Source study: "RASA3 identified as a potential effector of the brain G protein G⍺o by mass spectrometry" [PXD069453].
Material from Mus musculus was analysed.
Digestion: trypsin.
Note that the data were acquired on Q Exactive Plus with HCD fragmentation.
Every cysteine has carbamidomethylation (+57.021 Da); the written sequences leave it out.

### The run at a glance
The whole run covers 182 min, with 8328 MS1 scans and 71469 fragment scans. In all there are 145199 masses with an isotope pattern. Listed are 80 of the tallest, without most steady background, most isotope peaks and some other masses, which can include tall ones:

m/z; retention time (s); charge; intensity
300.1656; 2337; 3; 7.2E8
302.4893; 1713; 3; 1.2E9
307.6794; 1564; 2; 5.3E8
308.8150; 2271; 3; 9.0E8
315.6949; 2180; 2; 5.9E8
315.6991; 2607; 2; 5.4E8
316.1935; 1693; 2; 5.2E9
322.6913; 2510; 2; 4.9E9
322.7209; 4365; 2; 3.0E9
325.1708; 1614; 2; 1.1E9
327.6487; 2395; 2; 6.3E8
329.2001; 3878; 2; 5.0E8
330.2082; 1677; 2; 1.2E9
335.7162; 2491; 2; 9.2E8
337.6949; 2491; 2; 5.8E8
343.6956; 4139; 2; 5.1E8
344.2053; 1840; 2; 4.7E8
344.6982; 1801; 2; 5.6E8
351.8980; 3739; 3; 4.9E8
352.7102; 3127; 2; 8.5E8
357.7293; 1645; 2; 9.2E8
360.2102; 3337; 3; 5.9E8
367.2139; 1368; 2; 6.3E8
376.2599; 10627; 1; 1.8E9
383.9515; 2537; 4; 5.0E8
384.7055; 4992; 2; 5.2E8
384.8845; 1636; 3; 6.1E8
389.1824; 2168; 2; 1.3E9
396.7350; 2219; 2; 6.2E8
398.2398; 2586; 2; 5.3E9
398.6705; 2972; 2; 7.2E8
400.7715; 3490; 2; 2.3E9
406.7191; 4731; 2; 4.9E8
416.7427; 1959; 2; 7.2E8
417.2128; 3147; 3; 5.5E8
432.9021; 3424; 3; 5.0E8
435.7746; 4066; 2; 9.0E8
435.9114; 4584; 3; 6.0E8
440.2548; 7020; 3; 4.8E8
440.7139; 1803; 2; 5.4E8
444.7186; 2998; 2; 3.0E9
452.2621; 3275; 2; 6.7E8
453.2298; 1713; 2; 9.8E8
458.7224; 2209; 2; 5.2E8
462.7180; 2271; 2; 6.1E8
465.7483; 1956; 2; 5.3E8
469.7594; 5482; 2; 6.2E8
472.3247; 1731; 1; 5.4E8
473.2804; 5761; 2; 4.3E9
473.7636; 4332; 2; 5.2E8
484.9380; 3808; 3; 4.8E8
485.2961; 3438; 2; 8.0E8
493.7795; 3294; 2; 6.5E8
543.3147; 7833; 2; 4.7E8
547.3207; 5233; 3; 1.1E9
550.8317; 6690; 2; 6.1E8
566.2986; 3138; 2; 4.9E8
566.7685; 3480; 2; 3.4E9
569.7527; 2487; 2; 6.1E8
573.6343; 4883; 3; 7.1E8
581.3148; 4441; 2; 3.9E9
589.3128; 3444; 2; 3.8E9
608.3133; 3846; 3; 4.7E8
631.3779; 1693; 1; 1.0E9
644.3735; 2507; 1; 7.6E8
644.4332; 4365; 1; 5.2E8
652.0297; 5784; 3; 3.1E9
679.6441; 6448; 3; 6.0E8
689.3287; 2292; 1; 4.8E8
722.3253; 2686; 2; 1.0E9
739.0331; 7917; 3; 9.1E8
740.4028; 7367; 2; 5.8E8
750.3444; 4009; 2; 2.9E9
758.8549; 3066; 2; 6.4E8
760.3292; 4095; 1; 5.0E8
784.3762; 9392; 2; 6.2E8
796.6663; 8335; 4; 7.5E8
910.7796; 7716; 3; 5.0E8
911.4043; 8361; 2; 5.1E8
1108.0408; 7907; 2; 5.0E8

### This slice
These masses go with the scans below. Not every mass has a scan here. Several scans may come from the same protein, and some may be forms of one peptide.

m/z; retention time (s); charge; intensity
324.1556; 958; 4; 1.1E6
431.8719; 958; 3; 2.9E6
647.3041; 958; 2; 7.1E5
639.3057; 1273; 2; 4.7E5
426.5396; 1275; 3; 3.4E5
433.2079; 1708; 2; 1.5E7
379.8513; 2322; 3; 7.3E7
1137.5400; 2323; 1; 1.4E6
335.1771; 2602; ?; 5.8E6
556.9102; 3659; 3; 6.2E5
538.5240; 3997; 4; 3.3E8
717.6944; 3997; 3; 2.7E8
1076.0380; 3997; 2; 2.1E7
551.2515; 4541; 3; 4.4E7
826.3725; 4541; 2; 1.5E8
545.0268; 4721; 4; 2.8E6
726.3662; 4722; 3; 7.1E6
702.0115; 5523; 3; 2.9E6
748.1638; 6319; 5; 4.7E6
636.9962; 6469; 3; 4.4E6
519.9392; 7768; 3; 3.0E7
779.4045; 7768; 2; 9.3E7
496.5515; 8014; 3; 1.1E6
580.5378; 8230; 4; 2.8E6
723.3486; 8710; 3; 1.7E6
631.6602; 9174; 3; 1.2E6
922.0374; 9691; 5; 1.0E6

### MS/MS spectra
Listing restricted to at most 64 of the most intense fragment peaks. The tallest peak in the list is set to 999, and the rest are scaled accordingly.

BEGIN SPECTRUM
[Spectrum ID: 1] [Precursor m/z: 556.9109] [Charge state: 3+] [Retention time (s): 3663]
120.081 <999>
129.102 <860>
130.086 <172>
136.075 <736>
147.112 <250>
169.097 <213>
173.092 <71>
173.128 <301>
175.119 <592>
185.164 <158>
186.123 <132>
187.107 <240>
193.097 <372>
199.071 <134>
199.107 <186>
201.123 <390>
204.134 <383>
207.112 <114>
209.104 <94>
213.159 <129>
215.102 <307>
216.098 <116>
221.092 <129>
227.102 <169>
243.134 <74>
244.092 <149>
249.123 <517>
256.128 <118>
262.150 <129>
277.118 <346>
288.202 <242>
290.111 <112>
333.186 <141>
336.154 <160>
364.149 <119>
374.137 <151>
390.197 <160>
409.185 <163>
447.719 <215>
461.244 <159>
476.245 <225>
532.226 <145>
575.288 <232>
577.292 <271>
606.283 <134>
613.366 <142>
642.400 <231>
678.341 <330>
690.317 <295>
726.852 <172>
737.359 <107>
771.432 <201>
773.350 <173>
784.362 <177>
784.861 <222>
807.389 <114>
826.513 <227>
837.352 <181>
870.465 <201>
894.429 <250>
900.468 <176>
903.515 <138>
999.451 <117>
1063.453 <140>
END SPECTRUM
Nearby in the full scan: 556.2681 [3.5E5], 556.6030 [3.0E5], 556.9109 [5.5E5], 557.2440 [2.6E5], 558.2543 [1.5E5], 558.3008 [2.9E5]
Assignment: FESLEPEM(+15.99)N(+0.98)NQASR
Estimated probability: 0.95
Protein: Spectrin beta chain, non-erythrocytic 1 (Sptbn1, Q62261)
Annotation:
120.081	immonium F
175.119	y1
249.123	a2
277.118	b2
690.317	y6
575.288	y5
837.352	y7
773.350	y7-CH4SO
336.154	a3
461.244	y4
374.137	internal PEM(+15.99)
532.226	y9(2+)
333.186	y3
1063.453	y9
606.283	b5
262.150	y2
364.149	b3
999.451	y9-CH4SO

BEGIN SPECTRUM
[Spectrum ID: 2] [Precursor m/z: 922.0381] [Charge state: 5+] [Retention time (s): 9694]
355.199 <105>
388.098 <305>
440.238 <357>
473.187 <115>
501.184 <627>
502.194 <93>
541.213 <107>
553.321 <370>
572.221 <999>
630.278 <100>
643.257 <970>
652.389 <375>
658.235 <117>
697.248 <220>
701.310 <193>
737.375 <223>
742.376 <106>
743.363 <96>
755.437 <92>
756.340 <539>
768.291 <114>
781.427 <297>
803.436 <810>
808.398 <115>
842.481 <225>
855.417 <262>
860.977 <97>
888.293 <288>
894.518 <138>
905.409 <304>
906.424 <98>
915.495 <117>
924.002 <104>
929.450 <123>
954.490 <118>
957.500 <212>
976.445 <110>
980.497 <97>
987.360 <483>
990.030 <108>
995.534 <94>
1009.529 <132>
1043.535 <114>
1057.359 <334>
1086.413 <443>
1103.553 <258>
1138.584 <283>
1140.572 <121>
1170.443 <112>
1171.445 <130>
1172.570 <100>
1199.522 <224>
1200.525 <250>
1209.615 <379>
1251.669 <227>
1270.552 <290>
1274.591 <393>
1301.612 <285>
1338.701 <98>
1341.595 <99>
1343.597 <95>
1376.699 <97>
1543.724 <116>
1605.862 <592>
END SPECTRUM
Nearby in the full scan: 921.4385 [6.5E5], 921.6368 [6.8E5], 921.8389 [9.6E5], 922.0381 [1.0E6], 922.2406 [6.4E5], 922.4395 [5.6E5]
Assignment: M(+15.99)FSEADACELWIDEKEQWLNNMQIPEKLEDLEVIQHR as its M+3 isotope
Estimated probability: 0.80
Protein: Spectrin beta chain, non-erythrocytic 1 (Sptbn1, Q62261), if the peptide is right
Annotation:
803.436	y13(2+)
1605.862	y13
652.389	y5
553.321	y4
440.238	y3
1057.359	b9
781.427	y6
1138.584	y9
1103.553	y18(2+)
1251.669	y10
1199.522	b19(2+)
697.248	b6
894.518	y7
1009.529	y8
1171.445	b10+i
915.495	y15-NH3(2+)
768.291	b7
1170.443	b10
355.199	internal PEK
924.002	y15(2+)

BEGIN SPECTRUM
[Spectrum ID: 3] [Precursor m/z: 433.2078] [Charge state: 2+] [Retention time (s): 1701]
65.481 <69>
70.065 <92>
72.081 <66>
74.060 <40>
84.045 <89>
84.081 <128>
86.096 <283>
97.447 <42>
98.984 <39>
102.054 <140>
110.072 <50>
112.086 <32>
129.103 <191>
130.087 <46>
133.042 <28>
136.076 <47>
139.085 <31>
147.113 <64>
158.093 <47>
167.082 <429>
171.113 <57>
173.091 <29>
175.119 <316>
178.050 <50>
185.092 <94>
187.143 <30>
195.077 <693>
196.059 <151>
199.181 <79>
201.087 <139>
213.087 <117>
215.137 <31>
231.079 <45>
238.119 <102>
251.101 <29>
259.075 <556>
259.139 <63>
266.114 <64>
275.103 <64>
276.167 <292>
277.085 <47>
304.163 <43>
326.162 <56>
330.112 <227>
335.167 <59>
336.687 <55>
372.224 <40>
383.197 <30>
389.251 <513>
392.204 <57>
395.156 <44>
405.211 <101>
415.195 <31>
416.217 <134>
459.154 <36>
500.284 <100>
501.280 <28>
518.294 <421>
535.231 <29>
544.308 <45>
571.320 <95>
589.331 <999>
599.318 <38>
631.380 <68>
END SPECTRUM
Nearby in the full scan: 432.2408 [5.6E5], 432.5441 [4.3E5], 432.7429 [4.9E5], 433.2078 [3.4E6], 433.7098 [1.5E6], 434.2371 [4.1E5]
Assignment: EM(+15.99)AELTR
Estimated probability: 0.99
Protein: Spectrin beta chain, non-erythrocytic 1 (Sptbn1, Q62261) (or a close relative)
Annotation:
589.331	y5
259.075	b2-H2O
389.251	y3
518.294	y4
175.119	y1
276.167	y2
86.096	immonium L/I
330.112	b3-H2O
102.054	a1
201.087	internal AE
213.087	b2-CH4SO
500.284	y4-H2O
571.320	y5-H2O
84.045	immonium E-H2O
259.139	y2-NH3
158.093	y1-NH3
277.085	b2
74.060	immonium T
372.224	y3-NH3
459.154	b4-H2O
112.086	immonium R-NH3
215.137	internal LT
187.143	internal LT-CO
173.091	internal AE-CO

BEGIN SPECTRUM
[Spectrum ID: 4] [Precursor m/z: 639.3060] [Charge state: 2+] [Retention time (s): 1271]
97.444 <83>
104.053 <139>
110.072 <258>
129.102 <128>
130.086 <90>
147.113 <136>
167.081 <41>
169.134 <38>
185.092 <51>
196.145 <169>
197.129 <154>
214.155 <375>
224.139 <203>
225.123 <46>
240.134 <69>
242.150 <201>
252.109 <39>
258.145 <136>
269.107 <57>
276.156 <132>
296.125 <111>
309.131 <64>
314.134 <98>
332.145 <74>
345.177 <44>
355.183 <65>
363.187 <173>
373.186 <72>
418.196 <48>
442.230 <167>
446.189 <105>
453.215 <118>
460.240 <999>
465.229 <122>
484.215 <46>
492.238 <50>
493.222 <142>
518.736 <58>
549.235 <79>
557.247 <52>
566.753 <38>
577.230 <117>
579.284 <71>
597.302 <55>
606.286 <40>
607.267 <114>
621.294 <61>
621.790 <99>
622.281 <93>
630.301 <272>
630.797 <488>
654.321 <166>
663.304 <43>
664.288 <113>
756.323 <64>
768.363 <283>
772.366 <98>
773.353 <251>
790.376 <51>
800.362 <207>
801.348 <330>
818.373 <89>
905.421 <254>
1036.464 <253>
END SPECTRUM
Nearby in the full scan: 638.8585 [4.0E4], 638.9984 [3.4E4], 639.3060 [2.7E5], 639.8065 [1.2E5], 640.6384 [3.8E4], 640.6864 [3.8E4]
Assignment: QLMHNGHPSEK
Estimated probability: 0.99
Protein: Spectrin beta chain, non-erythrocytic 1 (Sptbn1, Q62261)
Annotation:
460.240	y4
630.797	parent-NH3(2+)
214.155	a2
801.348	b7-NH3
768.363	y7
630.301	parent-H2O(2+)
110.072	immonium H
905.421	y8
1036.464	y9
800.362	b7-H2O
224.139	b2-H2O
242.150	b2
363.187	y3
442.230	y4-H2O
654.321	y6
493.222	b4-NH3
104.053	immonium M
258.145	y2-H2O
147.113	y1
276.156	y2
129.102	y1-H2O
453.215	y8(2+)
607.267	b5-NH3
664.288	b6-NH3
296.125	internal PSE-H2O
446.189	internal HNGH
314.134	internal PSE
130.086	y1-NH3
818.373	b7
579.284	y5-H2O
355.183	b3-H2O
309.131	internal HNG
518.736	y9(2+)
269.107	internal MH
597.302	y5
557.247	b10-H2O(2+)
790.376	a7
185.092	internal PS
492.238	b4-H2O
225.123	b2-NH3
345.177	y3-H2O
663.304	b6-H2O
167.081	internal PS-H2O
606.286	b5-H2O
252.109	internal HN

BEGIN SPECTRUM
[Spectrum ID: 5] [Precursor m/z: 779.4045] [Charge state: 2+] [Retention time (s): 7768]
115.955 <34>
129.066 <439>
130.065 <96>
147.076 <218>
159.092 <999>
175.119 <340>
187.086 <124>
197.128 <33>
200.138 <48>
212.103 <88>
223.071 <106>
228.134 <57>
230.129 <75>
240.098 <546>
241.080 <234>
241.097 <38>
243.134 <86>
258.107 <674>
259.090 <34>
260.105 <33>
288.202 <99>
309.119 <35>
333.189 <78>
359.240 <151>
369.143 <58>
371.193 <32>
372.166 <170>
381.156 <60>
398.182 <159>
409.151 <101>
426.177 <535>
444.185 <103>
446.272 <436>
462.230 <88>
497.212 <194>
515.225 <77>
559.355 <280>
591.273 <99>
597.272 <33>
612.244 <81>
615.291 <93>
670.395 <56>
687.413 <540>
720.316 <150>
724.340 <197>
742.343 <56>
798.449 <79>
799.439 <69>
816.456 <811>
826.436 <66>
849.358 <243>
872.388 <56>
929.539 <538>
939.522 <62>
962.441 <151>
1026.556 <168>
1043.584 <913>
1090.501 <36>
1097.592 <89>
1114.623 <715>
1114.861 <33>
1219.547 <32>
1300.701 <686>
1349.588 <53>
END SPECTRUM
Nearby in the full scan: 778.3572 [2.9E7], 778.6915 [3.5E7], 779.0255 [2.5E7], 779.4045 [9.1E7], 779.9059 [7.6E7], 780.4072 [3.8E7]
Assignment: EQWANLEQLSAIR
Estimated probability: 0.99
Protein: Spectrin beta chain, non-erythrocytic 1 (Sptbn1, Q62261)
Annotation:
159.092	immonium W
1043.584	y9
816.456	y7
1114.623	y10
1300.701	y11
258.107	b2
240.098	b2-H2O
687.413	y6
929.539	y8
426.177	b3-H2O
446.272	y4
175.119	y1
559.355	y5
241.080	b2-NH3
724.340	b6-H2O
497.212	b4-H2O
372.166	internal WAN
1026.556	y9-NH3
359.240	y3
444.185	b3
288.202	y2
1097.592	y10-NH3
243.134	internal LE
612.244	b5-NH3
798.449	y7-H2O
515.225	b4
228.134	internal NL
200.138	internal NL-CO
371.193	internal LEQ

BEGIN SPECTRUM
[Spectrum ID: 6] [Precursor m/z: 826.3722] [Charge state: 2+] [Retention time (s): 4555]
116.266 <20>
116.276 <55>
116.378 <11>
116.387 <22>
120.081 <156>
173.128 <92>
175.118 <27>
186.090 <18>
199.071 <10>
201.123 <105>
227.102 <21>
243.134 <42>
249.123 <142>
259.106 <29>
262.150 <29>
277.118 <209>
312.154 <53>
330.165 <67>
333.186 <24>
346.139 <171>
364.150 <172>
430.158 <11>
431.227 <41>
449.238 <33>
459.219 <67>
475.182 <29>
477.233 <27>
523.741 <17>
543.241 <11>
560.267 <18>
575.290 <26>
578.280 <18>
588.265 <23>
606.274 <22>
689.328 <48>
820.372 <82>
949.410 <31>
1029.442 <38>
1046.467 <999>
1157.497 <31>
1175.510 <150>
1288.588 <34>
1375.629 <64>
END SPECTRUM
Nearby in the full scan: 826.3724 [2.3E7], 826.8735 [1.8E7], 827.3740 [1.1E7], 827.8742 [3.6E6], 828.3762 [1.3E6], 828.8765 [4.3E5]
Relative to scan 1, this peptide measures about 16.98 Da lighter. Recurring here: scan 1's b2, b3, b5, y1, y2, y3 and y5. Shifted by that mass, divided by the ion's charge: scan 1's y7 to 820.372, y9 to 1046.467, y9(2+) to 523.741.
Assignment: FESLEPEMNNQASR
Estimated probability: 0.99
Protein: Spectrin beta chain, non-erythrocytic 1 (Sptbn1, Q62261)
Annotation:
1046.467	y9
277.118	b2
364.150	b3
346.139	b3-H2O
120.081	immonium F
1175.510	y10
249.123	a2
201.123	internal SL
173.128	internal SL-CO
820.372	y7
459.219	b4-H2O
330.165	internal ESL
1375.629	y12
312.154	internal ESL-H2O
689.328	y6
243.134	internal LE
1029.442	y9-NH3
1288.588	y11
449.238	a4
1157.497	y10-H2O
949.410	y8
259.106	b2-H2O
262.150	y2
477.233	b4
175.118	y1
575.290	y5
333.186	y3
588.265	y10(2+)
606.274	b5
227.102	internal EP
578.280	a5
523.741	y9(2+)

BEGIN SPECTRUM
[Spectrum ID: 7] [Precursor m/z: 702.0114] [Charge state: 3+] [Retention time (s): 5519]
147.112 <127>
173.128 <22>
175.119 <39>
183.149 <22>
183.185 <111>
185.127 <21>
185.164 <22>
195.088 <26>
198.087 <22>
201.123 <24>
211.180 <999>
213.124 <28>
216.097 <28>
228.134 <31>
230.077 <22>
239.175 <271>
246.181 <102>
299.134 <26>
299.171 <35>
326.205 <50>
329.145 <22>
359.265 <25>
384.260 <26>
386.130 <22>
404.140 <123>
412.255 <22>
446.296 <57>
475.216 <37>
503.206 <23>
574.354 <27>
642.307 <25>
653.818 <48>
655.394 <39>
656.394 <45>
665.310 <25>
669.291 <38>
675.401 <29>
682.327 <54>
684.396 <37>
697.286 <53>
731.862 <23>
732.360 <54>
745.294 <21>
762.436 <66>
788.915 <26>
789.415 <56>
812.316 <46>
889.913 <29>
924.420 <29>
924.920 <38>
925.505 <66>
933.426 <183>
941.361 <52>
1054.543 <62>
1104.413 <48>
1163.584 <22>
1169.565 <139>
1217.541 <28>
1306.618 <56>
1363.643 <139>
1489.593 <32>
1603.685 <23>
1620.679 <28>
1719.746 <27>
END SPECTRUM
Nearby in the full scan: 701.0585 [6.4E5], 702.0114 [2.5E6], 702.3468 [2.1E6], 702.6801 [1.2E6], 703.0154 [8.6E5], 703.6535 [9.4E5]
Assignment: (+26.02)-IVSSNDVGHDEYSTQSLVK
Estimated probability: 0.80
Protein: Spectrin beta chain, non-erythrocytic 1 (Sptbn1, Q62261), if the peptide is right
Annotation:
211.180	a2
239.175	b2
933.426	y17(2+)
1169.565	y10
1363.643	y12
147.112	y1
404.140	internal SSND
246.181	y2
762.436	y7
925.505	y8
1054.543	y9
446.296	y4
1306.618	y11
682.327	y12(2+)
326.205	b3
653.818	y11(2+)
924.920	y17-NH3(2+)
675.401	y6
924.420	y17-H2O(2+)
889.913	y16(2+)
216.097	internal QS
574.354	y5
195.088	internal GH
642.307	b6
359.265	y3
201.123	internal SL
731.862	y13(2+)
198.087	internal QS-H2O
230.077	internal ND
173.128	internal SL-CO
329.145	internal NDV

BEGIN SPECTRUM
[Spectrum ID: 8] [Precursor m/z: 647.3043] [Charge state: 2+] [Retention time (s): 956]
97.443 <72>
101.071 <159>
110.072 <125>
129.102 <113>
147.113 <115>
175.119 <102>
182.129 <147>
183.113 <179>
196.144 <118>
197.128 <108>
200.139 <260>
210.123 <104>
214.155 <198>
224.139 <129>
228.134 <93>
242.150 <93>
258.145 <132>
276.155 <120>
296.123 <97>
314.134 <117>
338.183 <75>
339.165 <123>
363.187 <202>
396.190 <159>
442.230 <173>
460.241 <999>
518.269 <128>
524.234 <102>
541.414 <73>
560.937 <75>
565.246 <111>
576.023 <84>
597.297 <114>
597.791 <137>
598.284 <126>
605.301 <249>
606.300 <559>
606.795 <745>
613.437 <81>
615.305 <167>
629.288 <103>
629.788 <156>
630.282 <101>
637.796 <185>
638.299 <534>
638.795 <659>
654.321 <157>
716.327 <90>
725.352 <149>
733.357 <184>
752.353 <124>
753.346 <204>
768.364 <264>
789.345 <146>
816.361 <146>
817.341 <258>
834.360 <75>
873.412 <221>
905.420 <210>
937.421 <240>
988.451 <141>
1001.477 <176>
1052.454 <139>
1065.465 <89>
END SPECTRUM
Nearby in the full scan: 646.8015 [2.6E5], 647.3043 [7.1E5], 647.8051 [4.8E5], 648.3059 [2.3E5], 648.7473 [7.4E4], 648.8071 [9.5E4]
Relative to scan 4, this peptide measures about 16.00 Da heavier. Shared peaks include that scan's y1, y2, y3, y4, y5, y6, y7 and y8. Shifted by that mass: that scan's b7 to 834.360, y9 to 1052.454.
Assignment: QLM(+15.99)HNGHPSEK
Estimated probability: 0.99
Protein: Spectrin beta chain, non-erythrocytic 1 (Sptbn1, Q62261)
Annotation:
460.241	y4
638.795	parent-NH3(2+)
638.299	parent-H2O(2+)
768.364	y7
817.341	b7-NH3
905.420	y8
363.187	y3
214.155	a2
442.230	y4-H2O
615.305	parent-CH4SO(2+)
101.071	a1
654.321	y6
816.361	b7-H2O
1052.454	y9
258.145	y2-H2O
224.139	b2-H2O
110.072	immonium H
276.155	y2
314.134	internal PSE
147.113	y1
597.297	y5
129.102	y1-H2O
565.246	b10-H2O(2+)
296.123	internal PSE-H2O
242.150	b2
834.360	b7

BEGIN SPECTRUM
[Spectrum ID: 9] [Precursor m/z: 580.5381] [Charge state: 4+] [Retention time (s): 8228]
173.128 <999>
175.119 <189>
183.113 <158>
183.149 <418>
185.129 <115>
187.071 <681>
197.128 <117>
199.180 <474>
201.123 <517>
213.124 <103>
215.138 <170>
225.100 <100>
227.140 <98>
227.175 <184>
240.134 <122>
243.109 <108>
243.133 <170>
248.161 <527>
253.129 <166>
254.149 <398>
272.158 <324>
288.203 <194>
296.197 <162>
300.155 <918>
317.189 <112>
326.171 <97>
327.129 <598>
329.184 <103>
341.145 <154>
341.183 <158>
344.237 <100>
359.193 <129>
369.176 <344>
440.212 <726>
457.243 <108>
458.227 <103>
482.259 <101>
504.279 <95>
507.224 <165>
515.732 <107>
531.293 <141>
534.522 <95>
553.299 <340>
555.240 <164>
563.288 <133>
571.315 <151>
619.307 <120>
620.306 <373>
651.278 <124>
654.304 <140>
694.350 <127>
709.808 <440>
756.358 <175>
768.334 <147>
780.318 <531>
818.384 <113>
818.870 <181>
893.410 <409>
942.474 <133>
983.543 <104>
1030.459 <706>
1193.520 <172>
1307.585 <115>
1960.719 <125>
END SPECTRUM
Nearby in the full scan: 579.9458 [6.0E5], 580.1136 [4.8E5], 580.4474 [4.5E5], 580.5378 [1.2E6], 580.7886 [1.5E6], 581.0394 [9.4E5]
Assignment: DALLSALSIQNYHLECNETK
Estimated probability: 0.99
Protein: Spectrin beta chain, non-erythrocytic 1 (Sptbn1, Q62261)
Annotation:
300.155	b3
1030.459	y8
187.071	b2
780.318	y6
248.161	y2
709.808	y11-NH3(2+)
893.410	y7
553.299	b6-H2O
272.158	a3
1193.520	y9
507.224	y8-NH3(2+)
571.315	b6
359.193	y3-H2O
651.278	y5
1307.585	y10
818.384	y13(2+)
515.732	y8(2+)
329.184	internal SIQ
482.259	b5-H2O

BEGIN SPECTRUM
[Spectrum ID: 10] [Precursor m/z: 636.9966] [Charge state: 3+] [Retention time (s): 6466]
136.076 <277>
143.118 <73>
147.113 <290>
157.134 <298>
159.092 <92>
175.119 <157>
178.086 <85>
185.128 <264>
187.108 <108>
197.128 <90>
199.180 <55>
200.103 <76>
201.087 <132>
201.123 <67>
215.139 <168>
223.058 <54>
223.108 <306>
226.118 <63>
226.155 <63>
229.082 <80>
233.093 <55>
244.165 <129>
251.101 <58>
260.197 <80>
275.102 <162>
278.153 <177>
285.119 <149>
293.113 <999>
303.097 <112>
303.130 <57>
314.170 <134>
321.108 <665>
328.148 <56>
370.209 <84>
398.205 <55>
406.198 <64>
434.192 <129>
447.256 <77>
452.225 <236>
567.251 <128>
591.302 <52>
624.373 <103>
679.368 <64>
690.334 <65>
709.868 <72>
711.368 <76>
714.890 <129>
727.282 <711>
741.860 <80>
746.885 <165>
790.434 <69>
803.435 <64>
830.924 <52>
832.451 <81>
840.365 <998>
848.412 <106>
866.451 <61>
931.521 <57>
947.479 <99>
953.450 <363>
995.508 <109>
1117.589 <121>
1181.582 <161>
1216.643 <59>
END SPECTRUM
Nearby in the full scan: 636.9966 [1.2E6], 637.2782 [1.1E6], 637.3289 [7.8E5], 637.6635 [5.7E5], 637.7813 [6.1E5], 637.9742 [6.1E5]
Assignment: LAEISDVWEEM(+15.99)KTTLK
Estimated probability: 0.90
Protein: Spectrin beta chain, non-erythrocytic 1 (Sptbn1, Q62261)
Annotation:
157.134	a2
147.113	y1
185.128	b2
1181.582	y9
314.170	b3
1117.589	y9-CH4SO
995.508	y8
159.092	immonium W
260.197	y2
741.860	y12(2+)
591.302	y9(2+)

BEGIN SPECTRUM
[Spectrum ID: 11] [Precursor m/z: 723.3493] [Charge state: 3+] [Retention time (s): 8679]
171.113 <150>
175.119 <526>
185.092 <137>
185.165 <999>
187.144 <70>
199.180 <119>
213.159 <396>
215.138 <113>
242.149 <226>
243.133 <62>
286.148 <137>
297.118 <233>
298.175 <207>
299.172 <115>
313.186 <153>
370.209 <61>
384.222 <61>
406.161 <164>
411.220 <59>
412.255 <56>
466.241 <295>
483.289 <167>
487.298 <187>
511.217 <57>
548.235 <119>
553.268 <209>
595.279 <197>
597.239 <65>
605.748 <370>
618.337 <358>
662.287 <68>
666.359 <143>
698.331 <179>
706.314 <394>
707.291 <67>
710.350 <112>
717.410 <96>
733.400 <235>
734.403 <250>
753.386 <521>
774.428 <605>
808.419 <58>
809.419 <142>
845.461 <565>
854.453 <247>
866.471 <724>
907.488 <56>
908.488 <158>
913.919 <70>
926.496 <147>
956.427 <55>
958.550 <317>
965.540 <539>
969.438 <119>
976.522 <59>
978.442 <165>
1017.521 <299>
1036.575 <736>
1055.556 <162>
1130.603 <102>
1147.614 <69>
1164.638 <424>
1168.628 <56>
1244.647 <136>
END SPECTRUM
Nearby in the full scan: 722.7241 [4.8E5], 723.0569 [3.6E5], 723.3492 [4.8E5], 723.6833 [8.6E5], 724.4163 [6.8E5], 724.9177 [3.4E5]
Assignment: VIESTQDLGNDLAGVMALQR + a calcium ion in place of two protons (+37.947 Da) (site open)
Estimated probability: 0.90
Protein: Spectrin beta chain, non-erythrocytic 1 (Sptbn1, Q62261)
Annotation:
185.165	a2
774.428	y7
845.461	y8
175.119	y1
213.159	b2
618.337	y5
958.550	y9
242.149	internal LAG
487.298	y4
978.442	y18(2+)
1055.556	y10-H2O
313.186	internal ALQ
286.148	y2-NH3
1244.647	y12
969.438	y18-H2O(2+)
717.410	y6
913.919	y17(2+)
411.220	b4-H2O

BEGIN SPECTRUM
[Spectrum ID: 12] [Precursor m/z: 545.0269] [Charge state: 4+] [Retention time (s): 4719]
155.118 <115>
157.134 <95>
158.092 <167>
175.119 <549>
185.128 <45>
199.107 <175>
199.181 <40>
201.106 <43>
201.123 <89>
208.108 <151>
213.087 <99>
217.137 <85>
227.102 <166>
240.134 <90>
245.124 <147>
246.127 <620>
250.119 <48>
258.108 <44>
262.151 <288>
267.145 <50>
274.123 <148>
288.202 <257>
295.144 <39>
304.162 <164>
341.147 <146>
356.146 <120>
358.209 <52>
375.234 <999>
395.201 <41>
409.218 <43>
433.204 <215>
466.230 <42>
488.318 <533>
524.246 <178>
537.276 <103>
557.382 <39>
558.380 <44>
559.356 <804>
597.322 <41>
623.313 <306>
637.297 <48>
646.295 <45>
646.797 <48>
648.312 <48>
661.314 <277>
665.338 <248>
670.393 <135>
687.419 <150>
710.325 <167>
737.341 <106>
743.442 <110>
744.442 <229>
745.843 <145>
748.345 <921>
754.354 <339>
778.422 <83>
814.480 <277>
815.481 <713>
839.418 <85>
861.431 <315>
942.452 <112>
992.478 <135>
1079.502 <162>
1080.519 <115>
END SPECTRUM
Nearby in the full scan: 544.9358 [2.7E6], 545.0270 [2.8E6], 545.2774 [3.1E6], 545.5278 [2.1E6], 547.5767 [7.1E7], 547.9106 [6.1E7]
Assignment: (+26.02)-EAEKLESEHPDQAQAILSR
Estimated probability: 0.90
Protein: Spectrin beta chain, non-erythrocytic 1 (Sptbn1, Q62261)
Annotation:
375.234	y3
559.356	y5
175.119	y1
488.318	y4
262.151	y2
199.107	a2
710.325	b12(2+)
158.092	y1-NH3
227.102	b2
1079.502	b9
687.419	y6
245.124	y2-NH3
341.147	internal PDQ
745.843	b13(2+)
670.393	y6-NH3
356.146	b3
942.452	b8
213.087	internal PD
157.134	internal AI-CO
201.123	internal LS
358.209	y3-NH3
646.797	b11(2+)+i
637.297	b11-H2O(2+)
185.128	internal AI
646.295	b11(2+)
466.230	b4-H2O
597.322	b5

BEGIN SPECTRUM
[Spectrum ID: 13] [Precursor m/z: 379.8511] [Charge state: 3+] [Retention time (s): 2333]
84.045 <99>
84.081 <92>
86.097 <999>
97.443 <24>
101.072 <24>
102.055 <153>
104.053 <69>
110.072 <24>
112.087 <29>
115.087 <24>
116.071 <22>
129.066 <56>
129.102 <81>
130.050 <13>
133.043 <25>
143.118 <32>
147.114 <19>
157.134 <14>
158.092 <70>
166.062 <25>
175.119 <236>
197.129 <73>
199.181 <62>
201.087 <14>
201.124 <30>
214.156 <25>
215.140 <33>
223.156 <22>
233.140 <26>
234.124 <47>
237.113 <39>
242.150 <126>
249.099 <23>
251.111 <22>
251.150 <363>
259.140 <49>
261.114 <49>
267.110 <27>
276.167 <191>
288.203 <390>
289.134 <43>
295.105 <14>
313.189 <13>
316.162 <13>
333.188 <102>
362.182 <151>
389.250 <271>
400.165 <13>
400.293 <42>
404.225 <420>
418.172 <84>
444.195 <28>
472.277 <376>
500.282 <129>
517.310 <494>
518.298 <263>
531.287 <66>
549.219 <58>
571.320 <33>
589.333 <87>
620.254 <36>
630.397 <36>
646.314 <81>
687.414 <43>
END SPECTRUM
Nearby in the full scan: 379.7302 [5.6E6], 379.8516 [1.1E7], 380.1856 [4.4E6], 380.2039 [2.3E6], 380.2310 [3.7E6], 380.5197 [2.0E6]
Compared with scan 3, the neutral mass is about 272.13 Da heavier. Recurring here: scan 3's y1, y2, y3, y4 and y5. Shifted by that mass: that scan's b2 to 549.219 (b4 here).
Assignment: CKEMAELTR
Estimated probability: 0.99
Protein: Spectrin beta chain, non-erythrocytic 1 (Sptbn1, Q62261)
Annotation:
86.097	immonium L/I
389.250	y3
518.298	y4
175.119	y1
276.167	y2
102.055	immonium E
500.282	y4-H2O
84.045	immonium E-H2O
84.081	immonium K-NH3
589.333	y5
418.172	b3
197.129	internal LT-H2O
158.092	y1-NH3
104.053	immonium M
549.219	b4
259.140	y2-NH3
289.134	b2
620.254	b5
215.140	internal LT
571.320	y5-H2O
112.087	immonium R-NH3
133.043	a1
201.087	internal AE
400.165	b3-H2O

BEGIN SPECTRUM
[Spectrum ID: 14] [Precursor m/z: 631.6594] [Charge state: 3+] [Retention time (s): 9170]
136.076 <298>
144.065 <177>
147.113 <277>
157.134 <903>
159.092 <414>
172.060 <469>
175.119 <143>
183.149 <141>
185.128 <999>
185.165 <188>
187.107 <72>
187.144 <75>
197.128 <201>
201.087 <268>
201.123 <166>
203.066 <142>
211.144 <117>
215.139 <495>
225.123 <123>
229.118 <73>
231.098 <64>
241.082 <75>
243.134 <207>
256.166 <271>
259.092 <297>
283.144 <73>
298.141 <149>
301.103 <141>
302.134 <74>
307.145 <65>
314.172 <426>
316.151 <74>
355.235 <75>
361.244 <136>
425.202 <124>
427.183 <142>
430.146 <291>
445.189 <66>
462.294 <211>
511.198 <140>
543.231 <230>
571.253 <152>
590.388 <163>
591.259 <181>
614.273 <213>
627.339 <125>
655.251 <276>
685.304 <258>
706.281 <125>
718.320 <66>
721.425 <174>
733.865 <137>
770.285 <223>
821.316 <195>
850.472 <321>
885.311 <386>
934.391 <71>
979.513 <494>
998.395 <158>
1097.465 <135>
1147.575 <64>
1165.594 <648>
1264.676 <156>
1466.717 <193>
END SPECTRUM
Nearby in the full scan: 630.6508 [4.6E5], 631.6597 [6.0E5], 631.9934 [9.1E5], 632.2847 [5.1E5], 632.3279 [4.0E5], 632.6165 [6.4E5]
Relative to scan 10, this peptide measures about 16.01 Da lighter. Recurring here: scan 10's b2, b3 and y1. Moved by the same mass, divided by the ion's charge: scan 10's y8 to 979.513, y9 to 1165.594, y12(2+) to 733.865.
Assignment: LAEISDVWEEMKTTLK
Estimated probability: 0.99
Protein: Spectrin beta chain, non-erythrocytic 1 (Sptbn1, Q62261)
Annotation:
185.128	b2
157.134	a2
1165.594	y9
215.139	internal TL
979.513	y8
314.172	b3
159.092	immonium W
850.472	y7
259.092	internal EE
147.113	y1
201.087	internal AE
462.294	y4
243.134	internal EI
197.128	internal TL-H2O
1466.717	y12
721.425	y6
201.123	internal IS
590.388	y5
1264.676	y10
298.141	internal ISD-H2O
203.066	internal SD
733.865	y12(2+)
361.244	y3
225.123	internal EI-H2O
241.082	internal EE-H2O
187.144	internal TL-CO
302.134	internal SDV
316.151	internal ISD
231.098	internal EE-CO
1147.575	y9-H2O

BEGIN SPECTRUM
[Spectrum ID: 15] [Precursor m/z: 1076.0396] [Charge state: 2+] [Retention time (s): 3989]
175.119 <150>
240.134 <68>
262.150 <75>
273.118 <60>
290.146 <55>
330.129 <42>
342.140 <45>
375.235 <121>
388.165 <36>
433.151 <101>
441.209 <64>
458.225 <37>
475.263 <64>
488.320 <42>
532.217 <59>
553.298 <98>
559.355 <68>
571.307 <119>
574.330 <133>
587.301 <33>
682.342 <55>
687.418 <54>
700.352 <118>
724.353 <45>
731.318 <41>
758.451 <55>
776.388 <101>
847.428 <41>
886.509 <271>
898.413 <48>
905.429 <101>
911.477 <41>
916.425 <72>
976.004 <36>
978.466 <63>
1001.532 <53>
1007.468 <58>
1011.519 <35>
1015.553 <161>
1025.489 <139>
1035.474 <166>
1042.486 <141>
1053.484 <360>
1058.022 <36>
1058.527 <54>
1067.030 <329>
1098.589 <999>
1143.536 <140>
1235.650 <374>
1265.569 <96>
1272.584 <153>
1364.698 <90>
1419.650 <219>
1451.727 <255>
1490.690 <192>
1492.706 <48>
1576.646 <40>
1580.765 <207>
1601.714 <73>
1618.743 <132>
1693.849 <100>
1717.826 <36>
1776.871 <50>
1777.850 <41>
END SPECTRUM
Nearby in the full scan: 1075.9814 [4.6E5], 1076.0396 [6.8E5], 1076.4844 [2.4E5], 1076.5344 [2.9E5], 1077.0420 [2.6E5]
Relative to scan 12, the neutral mass is about 26.01 Da lighter. Shared peaks include that scan's y1, y2, y3, y4, y5 and y6. Moved by the same mass: scan 12's b3 to 330.129, b5 to 571.307, b8 to 916.425, b9 to 1053.484.
Assignment: EAEKLESEHPDQAQAILSR
Estimated probability: 0.99
Protein: Spectrin beta chain, non-erythrocytic 1 (Sptbn1, Q62261)
Annotation:
1098.589	y10
1235.650	y11
1053.484	b9
1067.030	parent-H2O(2+)
886.509	y8
1451.727	y13
1580.765	y14
1035.474	b9-H2O
175.119	y1
1025.489	a9
375.235	y3
571.307	b5
700.352	b6
1693.849	y15
553.298	b5-H2O
1265.569	b11
1364.698	y12
262.150	y2
916.425	b8
559.355	y5
758.451	y7
682.342	b6-H2O
687.418	y6
1001.532	y9
898.413	b8-H2O
488.320	y4
330.129	b3
911.477	y16(2+)
847.428	y15(2+)
458.225	b4
976.004	y17(2+)
1011.519	y18(2+)

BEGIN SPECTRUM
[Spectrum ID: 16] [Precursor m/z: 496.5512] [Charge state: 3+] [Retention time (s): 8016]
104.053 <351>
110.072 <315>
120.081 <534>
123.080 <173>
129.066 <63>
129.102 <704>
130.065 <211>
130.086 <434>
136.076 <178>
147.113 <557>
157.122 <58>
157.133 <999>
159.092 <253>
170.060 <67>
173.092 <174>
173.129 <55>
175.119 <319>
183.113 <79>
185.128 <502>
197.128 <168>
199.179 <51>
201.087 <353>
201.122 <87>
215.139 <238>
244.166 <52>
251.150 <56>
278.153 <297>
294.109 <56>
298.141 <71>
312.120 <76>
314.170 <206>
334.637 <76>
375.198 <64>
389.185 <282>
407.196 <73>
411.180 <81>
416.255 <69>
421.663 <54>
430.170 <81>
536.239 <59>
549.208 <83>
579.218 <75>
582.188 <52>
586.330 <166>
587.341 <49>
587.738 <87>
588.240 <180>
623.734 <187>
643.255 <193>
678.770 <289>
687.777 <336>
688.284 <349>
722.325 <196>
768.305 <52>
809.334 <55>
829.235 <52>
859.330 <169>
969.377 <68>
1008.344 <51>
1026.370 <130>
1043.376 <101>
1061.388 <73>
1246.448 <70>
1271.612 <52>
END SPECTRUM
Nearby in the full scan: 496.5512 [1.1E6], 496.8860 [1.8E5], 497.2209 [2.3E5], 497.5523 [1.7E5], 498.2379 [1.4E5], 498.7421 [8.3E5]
Assignment: not identified

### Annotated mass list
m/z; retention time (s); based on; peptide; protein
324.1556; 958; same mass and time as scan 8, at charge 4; QLM(+15.99)HNGHPSEK; Sptbn1
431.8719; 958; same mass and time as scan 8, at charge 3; QLM(+15.99)HNGHPSEK; Sptbn1
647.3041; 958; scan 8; QLM(+15.99)HNGHPSEK; Sptbn1
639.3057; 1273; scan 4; QLMHNGHPSEK; Sptbn1
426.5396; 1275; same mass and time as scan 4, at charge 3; QLMHNGHPSEK; Sptbn1
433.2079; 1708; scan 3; EM(+15.99)AELTR; Sptbn1 (or a close relative)
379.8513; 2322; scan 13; CKEMAELTR; Sptbn1
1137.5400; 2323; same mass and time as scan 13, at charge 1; CKEMAELTR; Sptbn1
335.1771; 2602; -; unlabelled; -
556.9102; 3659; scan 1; FESLEPEM(+15.99)N(+0.98)NQASR; Sptbn1
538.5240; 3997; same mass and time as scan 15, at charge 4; EAEKLESEHPDQAQAILSR; Sptbn1
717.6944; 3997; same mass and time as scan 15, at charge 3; EAEKLESEHPDQAQAILSR; Sptbn1
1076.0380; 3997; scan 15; EAEKLESEHPDQAQAILSR; Sptbn1
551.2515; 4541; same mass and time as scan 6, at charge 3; FESLEPEMNNQASR; Sptbn1
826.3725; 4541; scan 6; FESLEPEMNNQASR; Sptbn1
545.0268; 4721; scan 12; (+26.02)-EAEKLESEHPDQAQAILSR; Sptbn1
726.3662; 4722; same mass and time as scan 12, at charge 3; (+26.02)-EAEKLESEHPDQAQAILSR; Sptbn1
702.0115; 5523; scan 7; (+26.02)-IVSSNDVGHDEYSTQSLVK (uncertain); Sptbn1, if the peptide is right
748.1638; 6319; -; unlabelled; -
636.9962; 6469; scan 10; LAEISDVWEEM(+15.99)KTTLK; Sptbn1
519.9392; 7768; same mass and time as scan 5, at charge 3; EQWANLEQLSAIR; Sptbn1
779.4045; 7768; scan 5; EQWANLEQLSAIR; Sptbn1
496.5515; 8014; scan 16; unlabelled; -
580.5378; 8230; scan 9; DALLSALSIQNYHLECNETK; Sptbn1
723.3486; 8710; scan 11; VIESTQDLGNDLAGVMALQR and a calcium ion in place of two protons (+37.947 Da), position not fixed by the fragments; Sptbn1
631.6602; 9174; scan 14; LAEISDVWEEMKTTLK; Sptbn1
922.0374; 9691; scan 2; M(+15.99)FSEADACELWIDEKEQWLNNMQIPEKLEDLEVIQHR as its M+3 isotope (uncertain); Sptbn1, if the peptide is right

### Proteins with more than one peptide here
- Scans 1, 3, 4, 5, 6, 8, 9, 10, 11, 12, 13, 14 and 15: 9 peptides of Spectrin beta chain, non-erythrocytic 1 (Sptbn1, Q62261). These scans cover residues 724-736, 831-839, 891-904, 914-924, 949-968, 977-996 and 1018-1052 of its 2363 residues. 1 of the peptides could also come from a close relative. Scans 2 and 7 may belong here too.